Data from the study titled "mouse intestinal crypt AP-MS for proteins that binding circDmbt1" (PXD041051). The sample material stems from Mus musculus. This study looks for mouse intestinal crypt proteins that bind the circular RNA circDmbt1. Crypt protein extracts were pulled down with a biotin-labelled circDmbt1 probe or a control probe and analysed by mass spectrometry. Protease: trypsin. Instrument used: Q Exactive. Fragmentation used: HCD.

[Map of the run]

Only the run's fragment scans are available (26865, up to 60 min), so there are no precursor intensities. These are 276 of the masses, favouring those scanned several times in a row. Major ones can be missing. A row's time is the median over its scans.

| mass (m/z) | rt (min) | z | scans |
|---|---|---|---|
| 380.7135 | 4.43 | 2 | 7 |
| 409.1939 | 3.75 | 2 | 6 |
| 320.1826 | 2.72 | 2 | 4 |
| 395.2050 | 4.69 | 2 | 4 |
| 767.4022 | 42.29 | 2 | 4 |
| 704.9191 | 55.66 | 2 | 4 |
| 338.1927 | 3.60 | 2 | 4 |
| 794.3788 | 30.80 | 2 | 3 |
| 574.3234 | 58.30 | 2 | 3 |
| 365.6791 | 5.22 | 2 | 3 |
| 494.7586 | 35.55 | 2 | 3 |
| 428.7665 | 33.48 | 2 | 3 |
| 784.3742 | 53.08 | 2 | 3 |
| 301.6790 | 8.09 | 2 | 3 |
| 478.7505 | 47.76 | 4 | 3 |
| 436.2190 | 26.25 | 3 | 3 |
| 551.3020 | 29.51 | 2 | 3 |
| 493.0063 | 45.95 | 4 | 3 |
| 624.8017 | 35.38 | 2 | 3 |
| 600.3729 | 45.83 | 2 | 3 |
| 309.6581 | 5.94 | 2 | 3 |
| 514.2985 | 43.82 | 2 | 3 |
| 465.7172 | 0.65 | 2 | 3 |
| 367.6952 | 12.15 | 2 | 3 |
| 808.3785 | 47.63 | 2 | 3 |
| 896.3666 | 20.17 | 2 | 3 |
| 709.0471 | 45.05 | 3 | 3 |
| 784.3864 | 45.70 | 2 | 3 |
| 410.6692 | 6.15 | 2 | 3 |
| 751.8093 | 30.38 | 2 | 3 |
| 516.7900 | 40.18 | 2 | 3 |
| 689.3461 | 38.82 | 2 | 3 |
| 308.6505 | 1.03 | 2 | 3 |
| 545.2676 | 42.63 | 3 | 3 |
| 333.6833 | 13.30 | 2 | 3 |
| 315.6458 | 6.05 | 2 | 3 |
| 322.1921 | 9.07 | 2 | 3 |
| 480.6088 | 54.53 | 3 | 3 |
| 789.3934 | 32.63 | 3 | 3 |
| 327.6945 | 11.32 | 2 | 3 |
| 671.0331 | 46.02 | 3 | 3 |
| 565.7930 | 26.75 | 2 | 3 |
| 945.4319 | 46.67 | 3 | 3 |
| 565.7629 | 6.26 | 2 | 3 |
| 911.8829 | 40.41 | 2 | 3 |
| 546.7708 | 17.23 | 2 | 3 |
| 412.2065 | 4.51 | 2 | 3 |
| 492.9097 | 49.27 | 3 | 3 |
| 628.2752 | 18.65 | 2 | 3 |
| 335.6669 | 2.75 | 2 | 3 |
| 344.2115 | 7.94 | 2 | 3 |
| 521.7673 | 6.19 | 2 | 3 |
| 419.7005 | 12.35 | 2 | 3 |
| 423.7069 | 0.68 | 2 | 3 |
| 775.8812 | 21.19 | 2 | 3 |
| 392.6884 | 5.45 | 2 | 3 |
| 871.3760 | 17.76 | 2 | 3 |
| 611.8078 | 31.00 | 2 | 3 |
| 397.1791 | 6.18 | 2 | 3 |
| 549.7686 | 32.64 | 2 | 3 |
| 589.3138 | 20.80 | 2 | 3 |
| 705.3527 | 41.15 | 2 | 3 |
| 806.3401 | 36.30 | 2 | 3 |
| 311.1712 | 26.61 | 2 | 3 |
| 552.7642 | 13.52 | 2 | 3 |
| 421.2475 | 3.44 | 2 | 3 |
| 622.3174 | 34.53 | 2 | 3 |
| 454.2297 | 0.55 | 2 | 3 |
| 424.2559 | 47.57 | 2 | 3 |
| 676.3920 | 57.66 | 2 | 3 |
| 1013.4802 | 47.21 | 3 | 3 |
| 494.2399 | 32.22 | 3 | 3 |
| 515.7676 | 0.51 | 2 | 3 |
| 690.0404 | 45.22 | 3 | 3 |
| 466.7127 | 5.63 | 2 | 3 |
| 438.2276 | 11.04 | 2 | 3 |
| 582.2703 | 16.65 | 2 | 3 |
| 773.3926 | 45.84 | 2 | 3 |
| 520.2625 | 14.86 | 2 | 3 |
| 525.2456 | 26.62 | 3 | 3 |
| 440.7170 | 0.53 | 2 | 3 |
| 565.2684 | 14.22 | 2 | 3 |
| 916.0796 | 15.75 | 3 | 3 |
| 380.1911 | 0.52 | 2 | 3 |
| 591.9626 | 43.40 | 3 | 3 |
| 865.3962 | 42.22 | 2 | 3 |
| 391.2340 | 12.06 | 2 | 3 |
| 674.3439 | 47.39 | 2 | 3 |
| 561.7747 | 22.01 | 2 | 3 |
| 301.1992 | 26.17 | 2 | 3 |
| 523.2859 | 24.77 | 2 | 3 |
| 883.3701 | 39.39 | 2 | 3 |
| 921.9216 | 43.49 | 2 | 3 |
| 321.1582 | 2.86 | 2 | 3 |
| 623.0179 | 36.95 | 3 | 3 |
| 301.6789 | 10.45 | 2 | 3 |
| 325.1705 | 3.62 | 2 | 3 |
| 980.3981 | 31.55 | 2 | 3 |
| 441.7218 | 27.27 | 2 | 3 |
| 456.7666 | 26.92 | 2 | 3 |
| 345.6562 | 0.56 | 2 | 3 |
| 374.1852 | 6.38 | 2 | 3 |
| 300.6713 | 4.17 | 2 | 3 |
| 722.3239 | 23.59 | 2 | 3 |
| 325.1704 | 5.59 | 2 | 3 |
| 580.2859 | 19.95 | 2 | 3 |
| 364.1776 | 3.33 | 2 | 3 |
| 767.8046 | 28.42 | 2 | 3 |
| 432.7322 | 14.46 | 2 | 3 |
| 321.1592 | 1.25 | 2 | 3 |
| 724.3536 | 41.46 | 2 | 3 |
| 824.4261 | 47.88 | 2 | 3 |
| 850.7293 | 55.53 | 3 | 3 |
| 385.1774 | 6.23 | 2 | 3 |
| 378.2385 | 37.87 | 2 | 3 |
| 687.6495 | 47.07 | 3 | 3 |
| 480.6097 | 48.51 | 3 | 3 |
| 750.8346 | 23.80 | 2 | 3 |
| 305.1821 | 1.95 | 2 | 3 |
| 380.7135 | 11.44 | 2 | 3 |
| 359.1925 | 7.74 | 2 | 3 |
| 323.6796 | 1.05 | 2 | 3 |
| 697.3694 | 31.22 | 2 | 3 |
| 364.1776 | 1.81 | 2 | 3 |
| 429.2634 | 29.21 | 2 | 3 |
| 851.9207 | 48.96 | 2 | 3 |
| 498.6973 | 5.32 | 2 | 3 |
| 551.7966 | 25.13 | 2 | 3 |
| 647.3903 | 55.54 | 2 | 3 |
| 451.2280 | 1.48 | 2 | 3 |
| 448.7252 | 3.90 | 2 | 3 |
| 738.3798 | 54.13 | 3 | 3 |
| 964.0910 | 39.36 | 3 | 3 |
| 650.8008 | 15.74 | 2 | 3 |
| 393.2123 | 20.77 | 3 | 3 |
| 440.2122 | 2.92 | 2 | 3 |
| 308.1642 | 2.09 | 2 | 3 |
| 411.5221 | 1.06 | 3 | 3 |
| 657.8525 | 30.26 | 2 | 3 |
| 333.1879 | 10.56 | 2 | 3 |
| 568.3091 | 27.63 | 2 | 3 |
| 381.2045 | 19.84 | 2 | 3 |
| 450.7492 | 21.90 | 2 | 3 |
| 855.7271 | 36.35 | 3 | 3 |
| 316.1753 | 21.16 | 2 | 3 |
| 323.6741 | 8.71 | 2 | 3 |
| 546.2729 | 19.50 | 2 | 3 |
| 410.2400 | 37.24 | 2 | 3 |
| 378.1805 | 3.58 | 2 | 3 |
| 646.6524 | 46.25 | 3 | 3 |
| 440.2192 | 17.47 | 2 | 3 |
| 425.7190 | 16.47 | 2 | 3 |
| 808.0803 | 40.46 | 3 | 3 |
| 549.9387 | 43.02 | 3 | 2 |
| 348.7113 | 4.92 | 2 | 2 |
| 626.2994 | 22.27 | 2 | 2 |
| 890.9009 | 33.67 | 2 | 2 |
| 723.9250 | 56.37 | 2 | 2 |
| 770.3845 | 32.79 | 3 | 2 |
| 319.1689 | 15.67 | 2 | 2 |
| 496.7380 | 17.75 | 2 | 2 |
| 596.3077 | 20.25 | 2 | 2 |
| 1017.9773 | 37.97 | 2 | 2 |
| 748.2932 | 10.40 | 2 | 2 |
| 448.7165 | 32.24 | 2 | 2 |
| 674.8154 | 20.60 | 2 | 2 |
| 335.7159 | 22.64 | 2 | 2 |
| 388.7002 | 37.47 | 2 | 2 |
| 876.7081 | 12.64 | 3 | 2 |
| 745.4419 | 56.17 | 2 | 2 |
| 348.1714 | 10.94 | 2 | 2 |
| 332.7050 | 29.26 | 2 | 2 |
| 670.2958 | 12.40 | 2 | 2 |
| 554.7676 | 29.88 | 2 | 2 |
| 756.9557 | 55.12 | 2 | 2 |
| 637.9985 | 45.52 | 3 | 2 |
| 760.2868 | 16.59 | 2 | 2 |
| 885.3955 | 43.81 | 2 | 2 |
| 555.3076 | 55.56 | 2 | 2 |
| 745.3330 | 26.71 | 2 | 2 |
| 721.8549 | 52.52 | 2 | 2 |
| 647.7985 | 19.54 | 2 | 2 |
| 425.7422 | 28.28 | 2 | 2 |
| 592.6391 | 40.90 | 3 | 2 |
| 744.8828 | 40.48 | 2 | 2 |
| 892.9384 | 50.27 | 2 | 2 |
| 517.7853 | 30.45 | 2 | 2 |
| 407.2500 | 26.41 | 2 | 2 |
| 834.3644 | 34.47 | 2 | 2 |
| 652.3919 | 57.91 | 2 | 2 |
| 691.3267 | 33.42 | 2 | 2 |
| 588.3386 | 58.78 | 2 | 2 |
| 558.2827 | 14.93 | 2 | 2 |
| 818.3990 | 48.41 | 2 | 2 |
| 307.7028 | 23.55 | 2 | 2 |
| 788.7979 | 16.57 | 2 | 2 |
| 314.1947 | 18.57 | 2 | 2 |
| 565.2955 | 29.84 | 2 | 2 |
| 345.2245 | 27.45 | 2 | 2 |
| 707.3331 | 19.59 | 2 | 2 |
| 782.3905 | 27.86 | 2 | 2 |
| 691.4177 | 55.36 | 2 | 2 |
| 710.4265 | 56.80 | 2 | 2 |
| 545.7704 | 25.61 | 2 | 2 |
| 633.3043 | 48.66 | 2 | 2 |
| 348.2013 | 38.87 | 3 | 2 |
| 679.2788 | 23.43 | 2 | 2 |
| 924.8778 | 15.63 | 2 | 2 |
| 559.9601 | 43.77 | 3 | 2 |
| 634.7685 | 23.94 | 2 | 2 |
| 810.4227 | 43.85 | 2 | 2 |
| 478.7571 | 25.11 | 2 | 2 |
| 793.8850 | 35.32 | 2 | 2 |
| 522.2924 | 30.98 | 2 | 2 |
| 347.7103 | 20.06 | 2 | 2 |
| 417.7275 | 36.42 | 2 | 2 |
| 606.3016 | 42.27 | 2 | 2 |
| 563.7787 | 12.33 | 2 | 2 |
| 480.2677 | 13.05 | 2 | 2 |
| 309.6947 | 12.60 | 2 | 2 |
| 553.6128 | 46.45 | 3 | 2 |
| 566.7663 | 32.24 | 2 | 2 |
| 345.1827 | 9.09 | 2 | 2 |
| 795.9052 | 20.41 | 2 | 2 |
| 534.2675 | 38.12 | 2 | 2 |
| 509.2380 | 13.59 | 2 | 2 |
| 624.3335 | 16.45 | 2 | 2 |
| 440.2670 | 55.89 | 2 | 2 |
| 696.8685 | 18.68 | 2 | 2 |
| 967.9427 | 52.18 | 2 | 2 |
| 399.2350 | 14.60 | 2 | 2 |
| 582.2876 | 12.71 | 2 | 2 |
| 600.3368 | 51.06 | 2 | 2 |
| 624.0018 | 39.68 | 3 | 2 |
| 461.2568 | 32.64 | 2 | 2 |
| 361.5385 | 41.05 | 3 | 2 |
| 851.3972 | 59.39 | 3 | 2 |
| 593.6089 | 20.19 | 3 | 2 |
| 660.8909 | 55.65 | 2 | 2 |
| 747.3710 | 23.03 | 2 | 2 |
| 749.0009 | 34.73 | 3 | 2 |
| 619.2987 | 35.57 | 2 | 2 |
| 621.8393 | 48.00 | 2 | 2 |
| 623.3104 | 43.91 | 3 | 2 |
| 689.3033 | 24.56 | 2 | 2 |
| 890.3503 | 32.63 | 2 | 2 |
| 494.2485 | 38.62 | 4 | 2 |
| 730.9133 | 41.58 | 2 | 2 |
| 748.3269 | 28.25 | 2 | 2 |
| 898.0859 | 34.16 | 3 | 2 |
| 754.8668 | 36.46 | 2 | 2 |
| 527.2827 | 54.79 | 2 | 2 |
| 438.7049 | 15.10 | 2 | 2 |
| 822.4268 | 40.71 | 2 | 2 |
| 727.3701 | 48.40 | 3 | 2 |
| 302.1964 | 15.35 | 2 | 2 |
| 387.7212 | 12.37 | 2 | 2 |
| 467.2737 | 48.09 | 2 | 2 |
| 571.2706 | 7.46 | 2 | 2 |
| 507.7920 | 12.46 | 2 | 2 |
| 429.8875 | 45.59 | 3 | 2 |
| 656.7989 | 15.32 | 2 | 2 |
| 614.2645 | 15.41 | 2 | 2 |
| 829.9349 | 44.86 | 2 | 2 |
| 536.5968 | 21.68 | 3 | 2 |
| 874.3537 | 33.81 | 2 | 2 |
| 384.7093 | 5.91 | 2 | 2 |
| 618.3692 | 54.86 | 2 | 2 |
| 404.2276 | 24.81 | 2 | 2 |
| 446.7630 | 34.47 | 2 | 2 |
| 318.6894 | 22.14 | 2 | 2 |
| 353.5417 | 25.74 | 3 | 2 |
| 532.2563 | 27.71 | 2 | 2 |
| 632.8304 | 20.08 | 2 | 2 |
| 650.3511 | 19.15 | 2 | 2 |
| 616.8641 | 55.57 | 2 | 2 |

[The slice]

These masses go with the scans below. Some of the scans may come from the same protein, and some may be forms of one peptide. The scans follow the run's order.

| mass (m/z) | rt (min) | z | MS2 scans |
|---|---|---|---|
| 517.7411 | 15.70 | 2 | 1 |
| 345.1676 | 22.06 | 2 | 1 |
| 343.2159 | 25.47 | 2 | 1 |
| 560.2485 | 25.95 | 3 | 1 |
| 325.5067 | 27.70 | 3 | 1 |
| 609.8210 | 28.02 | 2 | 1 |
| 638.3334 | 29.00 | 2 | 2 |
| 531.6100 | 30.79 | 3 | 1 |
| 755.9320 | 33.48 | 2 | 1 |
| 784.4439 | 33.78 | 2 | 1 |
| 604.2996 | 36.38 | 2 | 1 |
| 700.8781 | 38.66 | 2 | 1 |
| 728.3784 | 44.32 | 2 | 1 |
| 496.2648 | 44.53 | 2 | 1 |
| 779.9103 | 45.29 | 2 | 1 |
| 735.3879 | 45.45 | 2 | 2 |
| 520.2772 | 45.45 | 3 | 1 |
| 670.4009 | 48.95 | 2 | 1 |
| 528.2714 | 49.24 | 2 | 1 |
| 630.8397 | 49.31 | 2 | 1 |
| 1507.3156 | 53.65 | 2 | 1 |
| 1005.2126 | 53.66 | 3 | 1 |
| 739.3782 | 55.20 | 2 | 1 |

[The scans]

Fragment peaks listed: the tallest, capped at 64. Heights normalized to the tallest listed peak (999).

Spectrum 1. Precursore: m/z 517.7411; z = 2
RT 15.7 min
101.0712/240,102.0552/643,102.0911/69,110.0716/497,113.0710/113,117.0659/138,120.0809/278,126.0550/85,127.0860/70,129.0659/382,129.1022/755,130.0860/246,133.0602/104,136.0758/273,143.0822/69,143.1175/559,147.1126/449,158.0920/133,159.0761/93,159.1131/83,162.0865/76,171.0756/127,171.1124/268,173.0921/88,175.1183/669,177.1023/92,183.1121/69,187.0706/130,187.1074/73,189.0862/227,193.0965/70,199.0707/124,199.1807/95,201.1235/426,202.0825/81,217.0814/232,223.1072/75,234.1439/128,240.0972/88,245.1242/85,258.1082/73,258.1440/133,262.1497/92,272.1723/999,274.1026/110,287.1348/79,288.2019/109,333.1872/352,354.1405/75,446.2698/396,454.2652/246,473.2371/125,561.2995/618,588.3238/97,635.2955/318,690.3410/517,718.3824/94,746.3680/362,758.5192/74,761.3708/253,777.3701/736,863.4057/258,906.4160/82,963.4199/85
Assignment: AGESEDLASR
Match probability: 99%
From: Golgin subfamily A member 2 (Golga2, Q921M4)
What each peak is:
  175.12 y1
  262.15 y2
  333.19 y3
  446.27 y4
  561.30 y5
  690.34 y6
  777.37 y7
  906.42 y8
  129.07 b2
  258.11 b3
  158.09 y1-NH3
  245.12 y2-NH3
  240.10 b3-H2O
  101.07 a2
  274.10 int. GES
  102.06 imm E

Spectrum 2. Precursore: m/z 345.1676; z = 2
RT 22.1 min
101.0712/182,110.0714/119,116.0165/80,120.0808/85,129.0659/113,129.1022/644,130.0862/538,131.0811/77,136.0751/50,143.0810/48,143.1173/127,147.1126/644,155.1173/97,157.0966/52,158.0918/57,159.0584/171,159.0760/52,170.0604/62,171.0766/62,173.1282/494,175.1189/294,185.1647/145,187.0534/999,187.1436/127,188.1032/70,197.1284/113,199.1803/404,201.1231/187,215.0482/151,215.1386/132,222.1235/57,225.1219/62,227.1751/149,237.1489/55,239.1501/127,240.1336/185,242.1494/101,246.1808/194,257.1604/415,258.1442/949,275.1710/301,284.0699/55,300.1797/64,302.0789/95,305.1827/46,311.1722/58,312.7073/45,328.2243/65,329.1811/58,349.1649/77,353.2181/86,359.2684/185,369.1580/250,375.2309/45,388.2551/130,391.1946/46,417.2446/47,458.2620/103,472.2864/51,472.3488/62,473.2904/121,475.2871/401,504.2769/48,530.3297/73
Assignment: no confident match

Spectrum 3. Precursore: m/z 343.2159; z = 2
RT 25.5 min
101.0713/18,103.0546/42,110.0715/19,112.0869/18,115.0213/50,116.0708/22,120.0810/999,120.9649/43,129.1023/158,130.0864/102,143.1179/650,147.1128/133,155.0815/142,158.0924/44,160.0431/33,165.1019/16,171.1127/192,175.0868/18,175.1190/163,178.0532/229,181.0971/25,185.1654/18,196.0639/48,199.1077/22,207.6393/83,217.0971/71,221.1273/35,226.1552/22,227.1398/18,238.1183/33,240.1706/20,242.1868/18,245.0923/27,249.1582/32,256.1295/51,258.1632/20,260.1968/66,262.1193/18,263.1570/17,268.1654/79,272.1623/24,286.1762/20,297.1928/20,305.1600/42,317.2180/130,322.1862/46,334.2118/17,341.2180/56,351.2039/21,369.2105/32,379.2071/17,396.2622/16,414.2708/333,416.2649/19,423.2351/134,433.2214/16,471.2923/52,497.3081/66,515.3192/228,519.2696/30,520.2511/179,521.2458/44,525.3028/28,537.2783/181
Assignment: GLTPGLK
Match probability: 90%
From: Long-chain-fatty-acid--CoA ligase 5 (Acsl5, Q8JZR0)
What each peak is:
  147.11 y1
  260.20 y2
  317.22 y3
  414.27 y4
  207.64 y4 2+
  515.32 y5
  258.16 y5 2+
  171.11 b2
  272.16 b3
  369.21 b4
  129.10 y1-H2O
  130.09 y1-NH3
  242.19 y2-H2O
  396.26 y4-H2O
  497.31 y5-H2O
  249.16 y5-H2O 2+
  351.20 b4-H2O
  143.12 a2
  341.22 a4
  334.21 parent-H2O 2+
  238.12 int. TPG-H2O
  256.13 int. TPG
  268.17 int. PGL

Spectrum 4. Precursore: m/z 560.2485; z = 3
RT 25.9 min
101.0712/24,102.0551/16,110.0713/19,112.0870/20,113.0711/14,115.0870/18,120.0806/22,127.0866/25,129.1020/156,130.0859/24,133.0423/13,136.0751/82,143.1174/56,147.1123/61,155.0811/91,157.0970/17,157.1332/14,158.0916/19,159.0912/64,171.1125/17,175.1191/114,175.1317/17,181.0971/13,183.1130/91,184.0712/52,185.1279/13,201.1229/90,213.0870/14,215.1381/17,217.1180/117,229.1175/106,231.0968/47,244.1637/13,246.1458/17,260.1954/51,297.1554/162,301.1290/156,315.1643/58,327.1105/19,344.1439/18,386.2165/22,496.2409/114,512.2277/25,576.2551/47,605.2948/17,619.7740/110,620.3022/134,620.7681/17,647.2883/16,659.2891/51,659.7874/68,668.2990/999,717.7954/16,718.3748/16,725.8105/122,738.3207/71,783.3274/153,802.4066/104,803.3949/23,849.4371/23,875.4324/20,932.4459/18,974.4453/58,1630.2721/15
Assignment: LDDPSC[Carbamidomethyl]PRPEC[Propionamide]YR
Match probability: 75%
From: Eukaryotic translation initiation factor 2 subunit 3, X-linked (Eif2s3x, Q9Z0N1), if the peptide is right
What each peak is:
  175.12 y1
  512.23 y3
  738.32 y5
  496.24 y7 2+
  576.26 y8 2+
  619.77 y9 2+
  668.30 y10 2+
  725.81 y11 2+
  783.33 y12 2+
  229.12 b2
  344.14 b3
  158.09 y1-NH3
  974.45 y7-NH3
  659.29 y10-H2O 2+
  659.79 y10-NH3 2+
  201.12 a2
  213.09 int. DP
  102.06 imm E
  112.09 imm R-NH3
  133.04 imm C(cam)
  136.08 imm Y

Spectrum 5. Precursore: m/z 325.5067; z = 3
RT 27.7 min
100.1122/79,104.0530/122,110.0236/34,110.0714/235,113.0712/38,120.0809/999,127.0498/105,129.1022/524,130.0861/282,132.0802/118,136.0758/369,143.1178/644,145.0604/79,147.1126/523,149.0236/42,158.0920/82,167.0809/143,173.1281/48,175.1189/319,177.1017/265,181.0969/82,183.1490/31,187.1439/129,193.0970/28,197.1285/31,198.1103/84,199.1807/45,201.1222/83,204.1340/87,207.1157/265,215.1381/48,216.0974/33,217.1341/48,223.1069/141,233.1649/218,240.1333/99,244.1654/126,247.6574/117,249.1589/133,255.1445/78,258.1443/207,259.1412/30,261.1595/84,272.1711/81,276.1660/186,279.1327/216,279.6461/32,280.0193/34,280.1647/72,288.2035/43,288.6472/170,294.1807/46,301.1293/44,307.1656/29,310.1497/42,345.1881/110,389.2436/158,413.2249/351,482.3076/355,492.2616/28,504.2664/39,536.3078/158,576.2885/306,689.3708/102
Assignment: DGLLYHTR
Match probability: 99%
From: Cadherin-17 (Cdh17, Q9R100)
What each peak is:
  175.12 y1
  276.17 y2
  413.22 y3
  207.12 y3 2+
  576.29 y4
  288.65 y4 2+
  689.37 y5
  345.19 y5 2+
  158.09 y1-NH3
  259.14 y2-NH3
  198.11 y3-H2O 2+
  145.06 a2
  258.14 a3
  110.07 imm H
  136.08 imm Y

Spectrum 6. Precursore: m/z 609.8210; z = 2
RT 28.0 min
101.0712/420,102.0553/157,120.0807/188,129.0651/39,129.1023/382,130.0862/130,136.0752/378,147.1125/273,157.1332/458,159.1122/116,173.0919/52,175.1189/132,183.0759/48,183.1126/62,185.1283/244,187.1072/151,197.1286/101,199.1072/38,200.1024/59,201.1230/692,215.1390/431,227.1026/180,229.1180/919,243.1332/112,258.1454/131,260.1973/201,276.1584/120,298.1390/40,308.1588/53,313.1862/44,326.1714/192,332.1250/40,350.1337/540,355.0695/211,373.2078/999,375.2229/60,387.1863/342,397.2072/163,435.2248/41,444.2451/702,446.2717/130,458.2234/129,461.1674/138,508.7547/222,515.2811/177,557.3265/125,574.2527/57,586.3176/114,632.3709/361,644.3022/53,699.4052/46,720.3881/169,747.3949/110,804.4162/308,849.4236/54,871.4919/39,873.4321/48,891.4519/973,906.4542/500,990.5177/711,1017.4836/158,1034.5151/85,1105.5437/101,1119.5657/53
Assignment: LAQGEYIAPEK
Match probability: 99%
From: Long-chain-fatty-acid--CoA ligase 5 (Acsl5, Q8JZR0) (or a close relative)
What each peak is:
  147.11 y1
  276.16 y2
  373.21 y3
  444.25 y4
  557.33 y5
  720.39 y6
  849.42 y7
  906.45 y8
  1034.52 y9
  1105.54 y10
  185.13 b2
  313.19 b3
  129.10 y1-H2O
  130.09 y1-NH3
  258.15 y2-H2O
  1017.48 y9-NH3
  508.75 y9-H2O 2+
  644.30 b6-H2O
  157.13 a2
  298.14 int. APE
  332.13 int. GEY-H2O
  350.13 int. GEY
  101.07 imm Q
  102.06 imm E
  136.08 imm Y

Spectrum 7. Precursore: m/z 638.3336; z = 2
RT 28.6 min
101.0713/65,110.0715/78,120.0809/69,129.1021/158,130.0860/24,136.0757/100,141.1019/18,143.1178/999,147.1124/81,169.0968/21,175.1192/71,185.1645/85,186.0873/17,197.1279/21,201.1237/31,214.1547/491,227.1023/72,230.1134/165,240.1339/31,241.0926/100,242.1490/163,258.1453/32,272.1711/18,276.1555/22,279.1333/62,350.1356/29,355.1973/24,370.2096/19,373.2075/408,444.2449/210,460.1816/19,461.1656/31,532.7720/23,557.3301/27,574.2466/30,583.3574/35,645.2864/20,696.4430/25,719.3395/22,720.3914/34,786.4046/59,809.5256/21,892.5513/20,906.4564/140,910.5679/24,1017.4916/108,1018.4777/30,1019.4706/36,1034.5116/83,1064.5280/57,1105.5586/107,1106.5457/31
Compared with scan 6, the neutral mass is about 57.03 Da heavier. The peaks in common include that scan's y2, y3, y4, y5, y6, y8, y9 and y10. Moved by the same mass: that scan's b2 to 242.15, b3 to 370.21.
Assignment: [Carbamidomethyl]-LAQGEYIAPEK
Match probability: 90%
From: Long-chain-fatty-acid--CoA ligase 5 (Acsl5, Q8JZR0) (or a close relative)
What each peak is:
  147.11 y1
  276.16 y2
  373.21 y3
  444.24 y4
  557.33 y5
  720.39 y6
  906.46 y8
  1034.51 y9
  1105.56 y10
  242.15 b2
  370.21 b3
  719.34 b6
  129.10 y1-H2O
  130.09 y1-NH3
  258.15 y2-H2O
  355.20 y3-H2O
  1017.49 y9-NH3
  143.12 a1
  214.15 a2
  141.10 int. AP-CO
  169.10 int. AP
  186.09 int. QG
  227.10 int. PE
  350.14 int. GEY
  101.07 imm Q
  136.08 imm Y

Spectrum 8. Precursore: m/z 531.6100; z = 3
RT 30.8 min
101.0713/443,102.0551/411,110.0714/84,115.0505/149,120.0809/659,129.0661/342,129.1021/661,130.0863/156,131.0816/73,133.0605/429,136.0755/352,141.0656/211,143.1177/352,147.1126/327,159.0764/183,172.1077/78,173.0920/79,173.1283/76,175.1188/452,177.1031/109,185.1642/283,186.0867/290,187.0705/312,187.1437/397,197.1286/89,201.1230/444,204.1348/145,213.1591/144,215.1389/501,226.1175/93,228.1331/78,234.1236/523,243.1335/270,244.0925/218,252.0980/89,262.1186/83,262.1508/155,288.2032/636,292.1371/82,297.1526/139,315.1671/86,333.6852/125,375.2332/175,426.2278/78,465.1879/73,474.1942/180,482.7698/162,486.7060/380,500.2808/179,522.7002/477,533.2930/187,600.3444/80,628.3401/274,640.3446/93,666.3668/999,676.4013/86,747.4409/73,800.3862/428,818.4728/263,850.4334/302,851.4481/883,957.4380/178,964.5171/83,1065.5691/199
Assignment: AGGEGGVTLGQPH[Carbamidomethyl]LSR
Match probability: 75%
From: Eukaryotic translation initiation factor 2 subunit 3, X-linked (Eif2s3x, Q9Z0N1), if the peptide is right
What each peak is:
  175.12 y1
  262.15 y2
  375.23 y3
  666.37 y5
  333.69 y5 2+
  851.45 y7
  426.23 y7 2+
  482.77 y8 2+
  1065.57 y9
  533.29 y9 2+
  129.07 b2
  186.09 b3
  101.07 a2
  244.09 int. GGE
  315.17 int. GGVT
  102.06 imm E
  110.07 imm H

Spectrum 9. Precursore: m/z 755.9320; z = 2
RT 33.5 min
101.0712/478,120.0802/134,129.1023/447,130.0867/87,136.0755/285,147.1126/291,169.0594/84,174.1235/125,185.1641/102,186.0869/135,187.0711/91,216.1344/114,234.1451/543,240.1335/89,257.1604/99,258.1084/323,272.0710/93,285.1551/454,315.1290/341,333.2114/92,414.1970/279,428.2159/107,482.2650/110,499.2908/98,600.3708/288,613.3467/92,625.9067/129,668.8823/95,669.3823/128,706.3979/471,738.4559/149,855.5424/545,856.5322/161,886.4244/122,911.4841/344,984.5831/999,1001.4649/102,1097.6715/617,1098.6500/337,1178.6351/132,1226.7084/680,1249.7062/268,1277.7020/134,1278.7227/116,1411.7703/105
Assignment: VGQEIEVRPGIVSK
Match probability: 99%
From: Eukaryotic translation initiation factor 2 subunit 3, X-linked (Eif2s3x, Q9Z0N1) (or a close relative)
What each peak is:
  147.11 y1
  234.15 y2
  333.21 y3
  600.37 y6
  855.54 y8
  984.58 y9
  1097.67 y10
  1226.71 y11
  1411.77 y13
  706.40 y13 2+
  285.16 b3
  414.20 b4
  911.48 b8
  1178.64 b11
  1277.70 b12
  130.09 y1-NH3
  216.13 y2-H2O
  738.46 y7-H2O
  668.88 y12-H2O 2+
  669.38 y12-NH3 2+
  129.10 a2
  257.16 a3
  186.09 int. GQ
  258.11 int. QE
  315.13 int. GQE
  428.22 int. GQEI
  101.07 imm Q

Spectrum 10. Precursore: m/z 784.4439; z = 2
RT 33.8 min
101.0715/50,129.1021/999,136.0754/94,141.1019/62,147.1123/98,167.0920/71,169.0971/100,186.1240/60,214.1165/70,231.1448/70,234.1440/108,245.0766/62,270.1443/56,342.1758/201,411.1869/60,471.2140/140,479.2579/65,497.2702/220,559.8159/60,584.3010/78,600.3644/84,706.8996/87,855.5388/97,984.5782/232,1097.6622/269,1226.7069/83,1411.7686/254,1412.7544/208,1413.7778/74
Relative to scan 9, the neutral mass is about 57.02 Da heavier. Shared peaks include that scan's y1, y2, y6, y8, y9, y10, y11 and y13. Shifted by that mass: that scan's b3 to 342.18, b4 to 471.21.
Assignment: [Carbamidomethyl]-VGQEIEVRPGIVSK
Match probability: 90%
From: Eukaryotic translation initiation factor 2 subunit 3, X-linked (Eif2s3x, Q9Z0N1) (or a close relative)
What each peak is:
  147.11 y1
  234.14 y2
  600.36 y6
  855.54 y8
  984.58 y9
  1097.66 y10
  1226.71 y11
  1411.77 y13
  214.12 b2
  342.18 b3
  471.21 b4
  584.30 b5
  129.10 a1
  186.12 a2
  101.07 imm Q

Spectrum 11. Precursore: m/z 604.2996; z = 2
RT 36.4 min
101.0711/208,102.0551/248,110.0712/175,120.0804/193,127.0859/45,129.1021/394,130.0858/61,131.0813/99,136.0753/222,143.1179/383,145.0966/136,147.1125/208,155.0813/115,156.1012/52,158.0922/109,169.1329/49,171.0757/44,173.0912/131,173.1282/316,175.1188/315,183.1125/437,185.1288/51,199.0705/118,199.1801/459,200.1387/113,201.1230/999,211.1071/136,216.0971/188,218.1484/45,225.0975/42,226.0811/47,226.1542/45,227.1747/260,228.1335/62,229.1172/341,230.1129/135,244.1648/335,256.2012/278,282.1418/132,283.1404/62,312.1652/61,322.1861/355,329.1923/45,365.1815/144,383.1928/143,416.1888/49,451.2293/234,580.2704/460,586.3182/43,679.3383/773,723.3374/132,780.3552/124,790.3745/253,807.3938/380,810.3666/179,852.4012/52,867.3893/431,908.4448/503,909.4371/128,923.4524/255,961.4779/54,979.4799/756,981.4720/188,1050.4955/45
Assignment: EVATQVEEFR
Match probability: 99%
From: DNA-directed RNA polymerase, mitochondrial (Polrmt, Q8BKF1)
What each peak is:
  175.12 y1
  322.19 y2
  451.23 y3
  580.27 y4
  679.34 y5
  807.39 y6
  908.44 y7
  979.48 y8
  229.12 b2
  158.09 y1-NH3
  790.37 y6-NH3
  961.48 y8-H2O
  211.11 b2-H2O
  282.14 b3-H2O
  383.19 b4-H2O
  102.06 a1
  201.12 a2
  145.10 int. AT-CO
  155.08 int. AT-H2O
  173.09 int. AT
  200.14 int. QV-CO
  228.13 int. QV
  230.11 int. TQ
  101.07 imm Q
  120.08 imm F

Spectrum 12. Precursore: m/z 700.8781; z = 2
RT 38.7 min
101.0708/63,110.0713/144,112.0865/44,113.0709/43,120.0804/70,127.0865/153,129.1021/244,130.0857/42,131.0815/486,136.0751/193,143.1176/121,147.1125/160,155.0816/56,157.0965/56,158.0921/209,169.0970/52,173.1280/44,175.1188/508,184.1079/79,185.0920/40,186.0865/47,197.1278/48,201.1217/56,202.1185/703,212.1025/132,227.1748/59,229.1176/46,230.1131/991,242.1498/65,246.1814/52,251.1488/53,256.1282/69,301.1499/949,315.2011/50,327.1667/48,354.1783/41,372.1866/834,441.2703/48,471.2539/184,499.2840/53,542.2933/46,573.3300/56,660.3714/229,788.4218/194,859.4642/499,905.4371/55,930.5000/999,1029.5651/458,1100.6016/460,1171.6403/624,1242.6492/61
Assignment: [Carbamidomethyl]-TAAAVAAQSGILDR
Match probability: 70%
From: Sulfide:quinone oxidoreductase, mitochondrial (Sqor, Q9R112), if the peptide is right
What each peak is:
  175.12 y1
  573.33 y5
  660.37 y6
  788.42 y7
  859.46 y8
  930.50 y9
  1029.57 y10
  1100.60 y11
  1171.64 y12
  230.11 b2
  301.15 b3
  372.19 b4
  471.25 b5
  542.29 b6
  158.09 y1-NH3
  499.28 y4-NH3
  212.10 b2-H2O
  354.18 b4-H2O
  131.08 a1
  202.12 a2
  201.12 int. LD-CO
  227.17 int. IL
  229.12 int. LD
  242.15 int. AAV
  101.07 imm Q
  112.09 imm R-NH3

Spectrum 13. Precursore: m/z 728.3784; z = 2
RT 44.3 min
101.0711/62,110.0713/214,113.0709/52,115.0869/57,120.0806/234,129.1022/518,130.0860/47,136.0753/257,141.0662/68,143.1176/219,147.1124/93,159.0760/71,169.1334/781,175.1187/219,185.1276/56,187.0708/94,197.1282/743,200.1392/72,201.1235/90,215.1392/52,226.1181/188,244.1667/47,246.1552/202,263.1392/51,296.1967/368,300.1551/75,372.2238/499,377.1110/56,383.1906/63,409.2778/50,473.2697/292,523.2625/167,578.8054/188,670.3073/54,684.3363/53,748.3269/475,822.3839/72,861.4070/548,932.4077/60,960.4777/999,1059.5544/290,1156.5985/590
Assignment: ADIPVVIC[Carbamidomethyl]DTPQK
Match probability: 99%
From: Long-chain-fatty-acid--CoA ligase 5 (Acsl5, Q8JZR0)
What each peak is:
  147.11 y1
  372.22 y3
  473.27 y4
  748.33 y6
  861.41 y7
  960.48 y8
  1059.55 y9
  1156.60 y10
  578.81 y10 2+
  187.07 b2
  300.16 b3
  129.10 y1-H2O
  130.09 y1-NH3
  159.08 a2
  169.13 int. PV-CO
  197.13 int. PV
  226.12 int. PQ
  296.20 int. PVV
  377.11 int. C[Carbamidomethyl]DT
  409.28 int. IPVV
  684.34 int. PVVIC[Carbamidomethyl]D
  101.07 imm Q

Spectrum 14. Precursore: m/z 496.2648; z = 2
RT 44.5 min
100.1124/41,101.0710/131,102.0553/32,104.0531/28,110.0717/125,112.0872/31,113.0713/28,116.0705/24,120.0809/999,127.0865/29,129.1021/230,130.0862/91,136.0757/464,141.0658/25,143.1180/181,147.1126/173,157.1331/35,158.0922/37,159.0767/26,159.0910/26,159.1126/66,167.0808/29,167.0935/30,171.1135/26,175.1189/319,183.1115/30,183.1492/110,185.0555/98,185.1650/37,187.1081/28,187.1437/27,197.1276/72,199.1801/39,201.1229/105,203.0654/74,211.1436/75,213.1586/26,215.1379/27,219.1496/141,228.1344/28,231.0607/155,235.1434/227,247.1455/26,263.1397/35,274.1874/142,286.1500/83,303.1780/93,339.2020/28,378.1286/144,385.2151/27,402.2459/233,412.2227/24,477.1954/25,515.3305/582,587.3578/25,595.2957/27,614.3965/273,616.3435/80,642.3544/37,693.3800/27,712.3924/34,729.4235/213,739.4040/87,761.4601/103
Assignment: DDFVLVQR
Match probability: 99%
From: Coiled-coil and C2 domain-containing protein 1A (Cc2d1a, Q8K1A6)
What each peak is:
  175.12 y1
  303.18 y2
  402.25 y3
  515.33 y4
  614.40 y5
  761.46 y6
  231.06 b2
  378.13 b3
  477.20 b4
  158.09 y1-NH3
  286.15 y2-NH3
  385.22 y3-NH3
  203.07 a2
  185.17 int. VL-CO
  213.16 int. VL
  219.15 int. FV-CO
  228.13 int. VQ
  247.15 int. FV
  101.07 imm Q
  112.09 imm R-NH3
  120.08 imm F

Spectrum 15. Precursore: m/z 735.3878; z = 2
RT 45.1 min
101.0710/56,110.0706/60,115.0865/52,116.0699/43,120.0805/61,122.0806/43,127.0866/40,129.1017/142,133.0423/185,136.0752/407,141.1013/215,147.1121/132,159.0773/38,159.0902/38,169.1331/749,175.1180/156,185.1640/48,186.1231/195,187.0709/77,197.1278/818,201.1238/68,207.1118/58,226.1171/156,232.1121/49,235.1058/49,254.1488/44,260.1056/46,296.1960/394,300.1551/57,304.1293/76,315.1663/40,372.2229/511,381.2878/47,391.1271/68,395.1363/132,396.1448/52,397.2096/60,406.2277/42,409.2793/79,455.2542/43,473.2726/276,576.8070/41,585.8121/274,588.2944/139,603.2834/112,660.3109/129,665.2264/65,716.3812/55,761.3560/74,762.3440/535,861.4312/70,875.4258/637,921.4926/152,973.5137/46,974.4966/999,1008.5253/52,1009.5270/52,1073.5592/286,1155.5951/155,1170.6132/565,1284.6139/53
Compared with scan 13, the neutral mass is about 14.02 Da heavier. Shared peaks include that scan's b2, b3, y1, y3 and y4. Moved by the same mass: that scan's y6 to 762.34, y7 to 875.43, y8 to 974.50, y9 to 1073.56, y10 to 1170.61.
Assignment: ADIPVVIC[Propionamide]DTPQK
Match probability: 90%
From: Long-chain-fatty-acid--CoA ligase 5 (Acsl5, Q8JZR0)
What each peak is:
  147.11 y1
  372.22 y3
  473.27 y4
  588.29 y5
  762.34 y6
  875.43 y7
  974.50 y8
  1073.56 y9
  1170.61 y10
  585.81 y10 2+
  187.07 b2
  300.16 b3
  397.21 b4
  129.10 y1-H2O
  576.81 y10-H2O 2+
  159.08 a2
  169.13 int. PV-CO
  197.13 int. PV
  226.12 int. PQ
  296.20 int. PVV
  391.13 int. C[Propionamide]DT
  409.28 int. IPVV
  101.07 imm Q

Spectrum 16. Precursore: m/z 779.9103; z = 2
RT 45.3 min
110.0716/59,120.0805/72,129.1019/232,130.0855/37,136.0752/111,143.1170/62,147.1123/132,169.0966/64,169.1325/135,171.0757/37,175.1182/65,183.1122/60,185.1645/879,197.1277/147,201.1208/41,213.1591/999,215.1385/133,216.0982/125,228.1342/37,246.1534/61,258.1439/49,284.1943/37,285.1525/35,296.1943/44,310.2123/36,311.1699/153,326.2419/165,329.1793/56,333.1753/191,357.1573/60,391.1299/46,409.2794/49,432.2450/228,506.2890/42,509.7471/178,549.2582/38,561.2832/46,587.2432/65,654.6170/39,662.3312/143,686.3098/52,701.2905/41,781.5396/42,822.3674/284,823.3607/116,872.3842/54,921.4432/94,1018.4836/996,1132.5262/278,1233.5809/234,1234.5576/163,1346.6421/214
Assignment: IVLTNPVC[Carbamidomethyl]TEVGEK
Match probability: 99%
From: Eukaryotic translation initiation factor 2 subunit 3, X-linked (Eif2s3x, Q9Z0N1) (or a close relative)
What each peak is:
  147.11 y1
  333.18 y3
  432.25 y4
  561.28 y5
  662.33 y6
  822.37 y7
  921.44 y8
  1018.48 y9
  509.75 y9 2+
  1132.53 y10
  1233.58 y11
  1346.64 y12
  213.16 b2
  326.24 b3
  129.10 y1-H2O
  130.09 y1-NH3
  258.14 y2-H2O
  409.28 b4-H2O
  185.16 a2
  169.13 int. PV-CO
  197.13 int. PV
  215.14 int. LT
  216.10 int. TN
  311.17 int. NPV
  329.18 int. LTN
  357.16 int. PVC[Carbamidomethyl]
  391.13 int. C[Carbamidomethyl]TE
  587.24 int. PVC[Carbamidomethyl]TE

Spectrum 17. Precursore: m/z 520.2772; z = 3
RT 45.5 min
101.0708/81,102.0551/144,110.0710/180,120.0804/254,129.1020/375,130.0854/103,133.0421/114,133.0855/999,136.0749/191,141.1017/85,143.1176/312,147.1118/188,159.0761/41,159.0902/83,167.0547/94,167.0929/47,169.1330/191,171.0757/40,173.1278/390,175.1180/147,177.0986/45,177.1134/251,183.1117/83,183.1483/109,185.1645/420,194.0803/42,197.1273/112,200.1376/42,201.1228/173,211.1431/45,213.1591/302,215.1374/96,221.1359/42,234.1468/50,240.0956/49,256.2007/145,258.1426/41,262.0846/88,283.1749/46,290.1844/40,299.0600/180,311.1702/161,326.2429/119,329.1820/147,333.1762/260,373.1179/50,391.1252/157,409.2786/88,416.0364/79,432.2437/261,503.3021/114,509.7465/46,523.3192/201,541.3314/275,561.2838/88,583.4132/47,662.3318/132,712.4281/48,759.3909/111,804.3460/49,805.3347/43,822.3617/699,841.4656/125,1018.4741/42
Same neutral mass as scan 16, at another charge and at about the same time. Recurring here: scan 16's y1, y3, y4, y5, y6, y7, y9 and y9 2+.
Assignment: IVLTNPVC[Carbamidomethyl]TEVGEK
Match probability: 99%
From: Eukaryotic translation initiation factor 2 subunit 3, X-linked (Eif2s3x, Q9Z0N1) (or a close relative)
What each peak is:
  147.11 y1
  333.18 y3
  167.09 y3 2+
  432.24 y4
  561.28 y5
  662.33 y6
  822.36 y7
  1018.47 y9
  509.75 y9 2+
  213.16 b2
  326.24 b3
  541.33 b5
  129.10 y1-H2O
  130.09 y1-NH3
  258.14 y2-H2O
  804.35 y7-H2O
  805.33 y7-NH3
  409.28 b4-H2O
  523.32 b5-H2O
  185.16 a2
  311.17 int. NPV
  329.18 int. LTN
  373.12 int. C[Carbamidomethyl]TE-H2O
  391.13 int. C[Carbamidomethyl]TE
  102.06 imm E
  133.04 imm C(cam)

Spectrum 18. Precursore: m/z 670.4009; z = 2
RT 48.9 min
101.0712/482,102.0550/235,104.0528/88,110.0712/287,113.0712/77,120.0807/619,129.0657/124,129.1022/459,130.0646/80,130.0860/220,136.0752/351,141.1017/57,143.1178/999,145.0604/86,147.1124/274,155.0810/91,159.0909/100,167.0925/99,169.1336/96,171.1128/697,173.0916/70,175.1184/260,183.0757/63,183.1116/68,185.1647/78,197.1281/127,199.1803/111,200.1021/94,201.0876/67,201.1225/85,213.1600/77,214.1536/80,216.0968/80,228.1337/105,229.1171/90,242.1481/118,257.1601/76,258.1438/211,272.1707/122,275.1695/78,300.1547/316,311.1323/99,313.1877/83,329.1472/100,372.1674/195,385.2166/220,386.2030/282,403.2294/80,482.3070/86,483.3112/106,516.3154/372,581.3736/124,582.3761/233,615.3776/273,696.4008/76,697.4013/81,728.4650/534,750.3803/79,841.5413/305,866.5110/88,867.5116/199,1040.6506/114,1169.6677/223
Assignment: AVEAQILVLQQK
Match probability: 99%
From: DNA-directed RNA polymerase, mitochondrial (Polrmt, Q8BKF1)
What each peak is:
  147.11 y1
  275.17 y2
  403.23 y3
  516.32 y4
  615.38 y5
  728.47 y6
  841.54 y7
  1040.65 y9
  1169.67 y10
  171.11 b2
  300.15 b3
  129.10 y1-H2O
  130.09 y1-NH3
  257.16 y2-H2O
  258.14 y2-NH3
  385.22 y3-H2O
  386.20 y3-NH3
  143.12 a2
  173.09 int. EA-CO
  183.08 int. EA-H2O
  185.16 int. LV-CO
  200.10 int. AQ
  201.09 int. EA
  201.12 int. VE-CO
  213.16 int. LV
  214.15 int. QI-CO
  229.12 int. VE
  242.15 int. QI
  311.13 int. EAQ-H2O
  313.19 int. AQI
  329.15 int. EAQ
  101.07 imm Q
  102.06 imm E
Probably co-isolated: IGGNEGIDVPIPR [z=2] - y1 175.12, b3 228.13, y2 272.17, y4 482.31, y5 581.37, y6 696.40, y8 866.51

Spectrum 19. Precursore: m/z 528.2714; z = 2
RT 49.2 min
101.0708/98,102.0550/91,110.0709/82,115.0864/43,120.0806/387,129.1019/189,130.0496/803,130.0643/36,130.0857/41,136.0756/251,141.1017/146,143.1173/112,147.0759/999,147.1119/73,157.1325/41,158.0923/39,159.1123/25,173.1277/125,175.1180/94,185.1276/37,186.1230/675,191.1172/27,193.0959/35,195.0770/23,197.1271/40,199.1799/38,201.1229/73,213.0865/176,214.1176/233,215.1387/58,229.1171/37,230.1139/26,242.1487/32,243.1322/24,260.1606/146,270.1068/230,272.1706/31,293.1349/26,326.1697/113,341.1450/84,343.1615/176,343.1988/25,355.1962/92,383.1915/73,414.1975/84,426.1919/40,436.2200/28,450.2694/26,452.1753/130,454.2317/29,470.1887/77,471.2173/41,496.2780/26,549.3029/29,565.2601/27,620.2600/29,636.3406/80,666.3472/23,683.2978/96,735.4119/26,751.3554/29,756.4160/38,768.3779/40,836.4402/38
Assignment: [Carbamidomethyl]-GVEAGPDLLQ
Match probability: 75%
From: Predicted gene 20537 (Gm20537, G3UYK7), if the peptide is right
What each peak is:
  147.08 y1
  260.16 y2
  214.12 b2
  343.16 b3
  414.20 b4
  471.22 b5
  683.30 b7
  130.05 y1-NH3
  242.15 y2-H2O
  243.13 y2-NH3
  186.12 a2
  201.12 int. VE-CO
  213.09 int. PD
  229.12 int. VE
  270.11 int. GPD
  326.17 int. PDL
  341.15 int. AGPD
  383.19 int. GPDL
  101.07 imm Q
  102.06 imm E

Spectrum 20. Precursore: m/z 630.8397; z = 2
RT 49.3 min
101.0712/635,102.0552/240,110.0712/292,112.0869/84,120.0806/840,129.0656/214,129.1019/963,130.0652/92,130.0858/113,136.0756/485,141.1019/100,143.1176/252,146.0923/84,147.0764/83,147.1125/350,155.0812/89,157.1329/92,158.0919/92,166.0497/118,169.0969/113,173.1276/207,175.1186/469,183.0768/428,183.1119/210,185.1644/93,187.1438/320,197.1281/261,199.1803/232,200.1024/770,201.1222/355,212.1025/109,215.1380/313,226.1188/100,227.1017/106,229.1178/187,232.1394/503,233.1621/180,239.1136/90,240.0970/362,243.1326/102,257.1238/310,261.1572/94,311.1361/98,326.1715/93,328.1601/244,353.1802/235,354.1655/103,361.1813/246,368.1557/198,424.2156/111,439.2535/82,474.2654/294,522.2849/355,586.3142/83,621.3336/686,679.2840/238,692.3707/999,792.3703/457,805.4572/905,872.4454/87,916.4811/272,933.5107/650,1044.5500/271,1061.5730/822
Assignment: AQQQLAFLEGR
Match probability: 99%
From: Coiled-coil and C2 domain-containing protein 1A (Cc2d1a, Q8K1A6)
What each peak is:
  175.12 y1
  232.14 y2
  361.18 y3
  474.27 y4
  621.33 y5
  692.37 y6
  805.46 y7
  933.51 y8
  1061.57 y9
  200.10 b2
  328.16 b3
  158.09 y1-NH3
  916.48 y8-NH3
  1044.55 y9-NH3
  522.28 y9-H2O 2+
  586.31 y10-H2O 2+
  183.08 b2-NH3
  311.14 b3-NH3
  215.14 int. LE-CO
  233.16 int. FL-CO
  243.13 int. LE
  257.12 int. QQ
  261.16 int. FL
  101.07 imm Q
  102.06 imm E
  112.09 imm R-NH3
  120.08 imm F

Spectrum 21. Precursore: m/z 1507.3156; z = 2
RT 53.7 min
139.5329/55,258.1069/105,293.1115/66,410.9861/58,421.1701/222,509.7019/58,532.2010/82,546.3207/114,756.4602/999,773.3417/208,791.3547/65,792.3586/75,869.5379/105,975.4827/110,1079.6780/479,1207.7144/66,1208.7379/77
Assignment: EQYEQILAFVQGTVAEGAPIIPISAQLK
Match probability: 90%
From: Eukaryotic translation initiation factor 2 subunit 3, X-linked (Eif2s3x, Q9Z0N1) (or a close relative)
What each peak is:
  546.32 y5
  756.46 y7
  869.54 y8
  1079.68 y10
  258.11 b2
  421.17 b3
  791.35 b6
  975.48 b8
  532.20 b4-H2O
  773.34 b6-H2O
  293.11 int. YE

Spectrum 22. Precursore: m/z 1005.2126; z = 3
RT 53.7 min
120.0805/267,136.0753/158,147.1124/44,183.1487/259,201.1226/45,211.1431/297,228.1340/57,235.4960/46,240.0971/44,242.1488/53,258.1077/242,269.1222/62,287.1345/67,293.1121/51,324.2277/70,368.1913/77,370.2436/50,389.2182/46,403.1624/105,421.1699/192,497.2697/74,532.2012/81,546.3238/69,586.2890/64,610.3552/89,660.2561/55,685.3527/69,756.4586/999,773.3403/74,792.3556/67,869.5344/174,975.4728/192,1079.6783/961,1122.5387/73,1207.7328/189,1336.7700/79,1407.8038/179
The same neutral mass as scan 21, in a different charge state and at about the same time. Shared peaks include scan 21's b2, b3, b8, y5, y7, y8 and y10.
Assignment: EQYEQILAFVQGTVAEGAPIIPISAQLK
Match probability: 90%
From: Eukaryotic translation initiation factor 2 subunit 3, X-linked (Eif2s3x, Q9Z0N1) (or a close relative)
What each peak is:
  147.11 y1
  546.32 y5
  756.46 y7
  869.53 y8
  1079.68 y10
  1207.73 y12
  1336.77 y13
  1407.80 y14
  258.11 b2
  421.17 b3
  975.47 b8
  1122.54 b9
  370.24 y3-H2O
  240.10 b2-H2O
  403.16 b3-H2O
  532.20 b4-H2O
  660.26 b5-H2O
  773.34 b6-H2O
  183.15 int. PI-CO
  201.12 int. TV
  211.14 int. PI
  228.13 int. VQ
  242.15 int. QI
  269.12 int. QGT-H2O
  287.13 int. QGT
  293.11 int. YE
  324.23 int. PII
  497.27 int. PISAQ
  610.36 int. PISAQL
  120.08 imm F
  136.08 imm Y

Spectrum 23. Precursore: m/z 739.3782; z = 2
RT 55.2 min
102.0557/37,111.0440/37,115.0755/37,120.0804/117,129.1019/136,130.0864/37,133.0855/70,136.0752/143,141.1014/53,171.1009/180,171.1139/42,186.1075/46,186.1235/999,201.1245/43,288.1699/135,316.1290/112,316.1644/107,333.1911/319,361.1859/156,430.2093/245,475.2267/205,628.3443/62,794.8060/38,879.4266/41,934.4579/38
Assignment: KGFLAC[Carbamidomethyl]HLAM[Oxidation]WK
Match probability: 60%
From: Protein phosphatase 1D (Ppm1d, Q9QZ67), if the peptide is right
What each peak is:
  186.12 b2
  333.19 b3
  129.10 y1-H2O
  130.09 y1-NH3
  316.16 b3-NH3
  120.08 imm F

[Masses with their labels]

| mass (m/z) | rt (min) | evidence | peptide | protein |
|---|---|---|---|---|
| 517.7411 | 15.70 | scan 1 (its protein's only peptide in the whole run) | AGESEDLASR | Golga2 (rests on one peptide) |
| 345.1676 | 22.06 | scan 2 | unlabelled | - |
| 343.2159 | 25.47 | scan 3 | GLTPGLK | Acsl5 |
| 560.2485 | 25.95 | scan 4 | LDDPSC[Carbamidomethyl]PRPEC[Propionamide]YR (uncertain) | Eif2s3x, if the peptide is right |
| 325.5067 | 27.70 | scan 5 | DGLLYHTR | Cdh17 |
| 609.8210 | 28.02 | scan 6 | LAQGEYIAPEK | Acsl5 (or a close relative) |
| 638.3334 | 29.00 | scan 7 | [Carbamidomethyl]-LAQGEYIAPEK | Acsl5 (or a close relative) |
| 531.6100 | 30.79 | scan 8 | AGGEGGVTLGQPH[Carbamidomethyl]LSR (uncertain) | Eif2s3x, if the peptide is right |
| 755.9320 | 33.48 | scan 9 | VGQEIEVRPGIVSK | Eif2s3x (or a close relative) |
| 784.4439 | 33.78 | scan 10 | [Carbamidomethyl]-VGQEIEVRPGIVSK | Eif2s3x (or a close relative) |
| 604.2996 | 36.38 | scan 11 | EVATQVEEFR | Polrmt |
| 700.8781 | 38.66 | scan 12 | [Carbamidomethyl]-TAAAVAAQSGILDR (uncertain) | Sqor, if the peptide is right |
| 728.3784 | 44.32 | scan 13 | ADIPVVIC[Carbamidomethyl]DTPQK | Acsl5 |
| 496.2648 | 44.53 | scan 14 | DDFVLVQR | Cc2d1a |
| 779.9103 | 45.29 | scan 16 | IVLTNPVC[Carbamidomethyl]TEVGEK | Eif2s3x (or a close relative) |
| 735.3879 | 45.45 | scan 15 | ADIPVVIC[Propionamide]DTPQK | Acsl5 |
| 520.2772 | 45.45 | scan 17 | IVLTNPVC[Carbamidomethyl]TEVGEK | Eif2s3x (or a close relative) |
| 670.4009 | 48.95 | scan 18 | AVEAQILVLQQK | Polrmt |
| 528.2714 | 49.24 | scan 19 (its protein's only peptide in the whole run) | [Carbamidomethyl]-GVEAGPDLLQ (uncertain) | Predicted gene 20537 (G3UYK7), if the peptide is right (rests on one peptide) |
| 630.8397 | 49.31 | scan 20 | AQQQLAFLEGR | Cc2d1a |
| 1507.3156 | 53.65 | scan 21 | EQYEQILAFVQGTVAEGAPIIPISAQLK | Eif2s3x (or a close relative) |
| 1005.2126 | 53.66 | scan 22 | EQYEQILAFVQGTVAEGAPIIPISAQLK | Eif2s3x (or a close relative) |
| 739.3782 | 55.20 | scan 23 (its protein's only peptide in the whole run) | KGFLAC[Carbamidomethyl]HLAM[Oxidation]WK (uncertain) | Ppm1d, if the peptide is right (rests on one peptide) |

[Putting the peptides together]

- Scans 3, 6, 7, 13 and 15: 3 peptides of Long-chain-fatty-acid--CoA ligase 5 (Acsl5, Q8JZR0). These scans cover residues 178-190, 201-207 and 547-557 of its 683 residues. 1 of the peptides could also come from a close relative.
- Scans 9, 10, 16, 17, 21 and 22: 3 peptides of Eukaryotic translation initiation factor 2 subunit 3, X-linked (Eif2s3x, Q9Z0N1). These scans cover residues 202-229, 290-303 and 427-440 of its 472 residues. Each could also come from a close relative. Scans 4 and 8 may belong here too.
- Scans 11 and 18: 2 peptides of DNA-directed RNA polymerase, mitochondrial (Polrmt, Q8BKF1). These scans cover residues 186-197 and 929-938 of its 1207 residues.
- Scans 14 and 20: 2 peptides of Coiled-coil and C2 domain-containing protein 1A (Cc2d1a, Q8K1A6). These scans cover residues 483-493 and 549-556 of its 943 residues.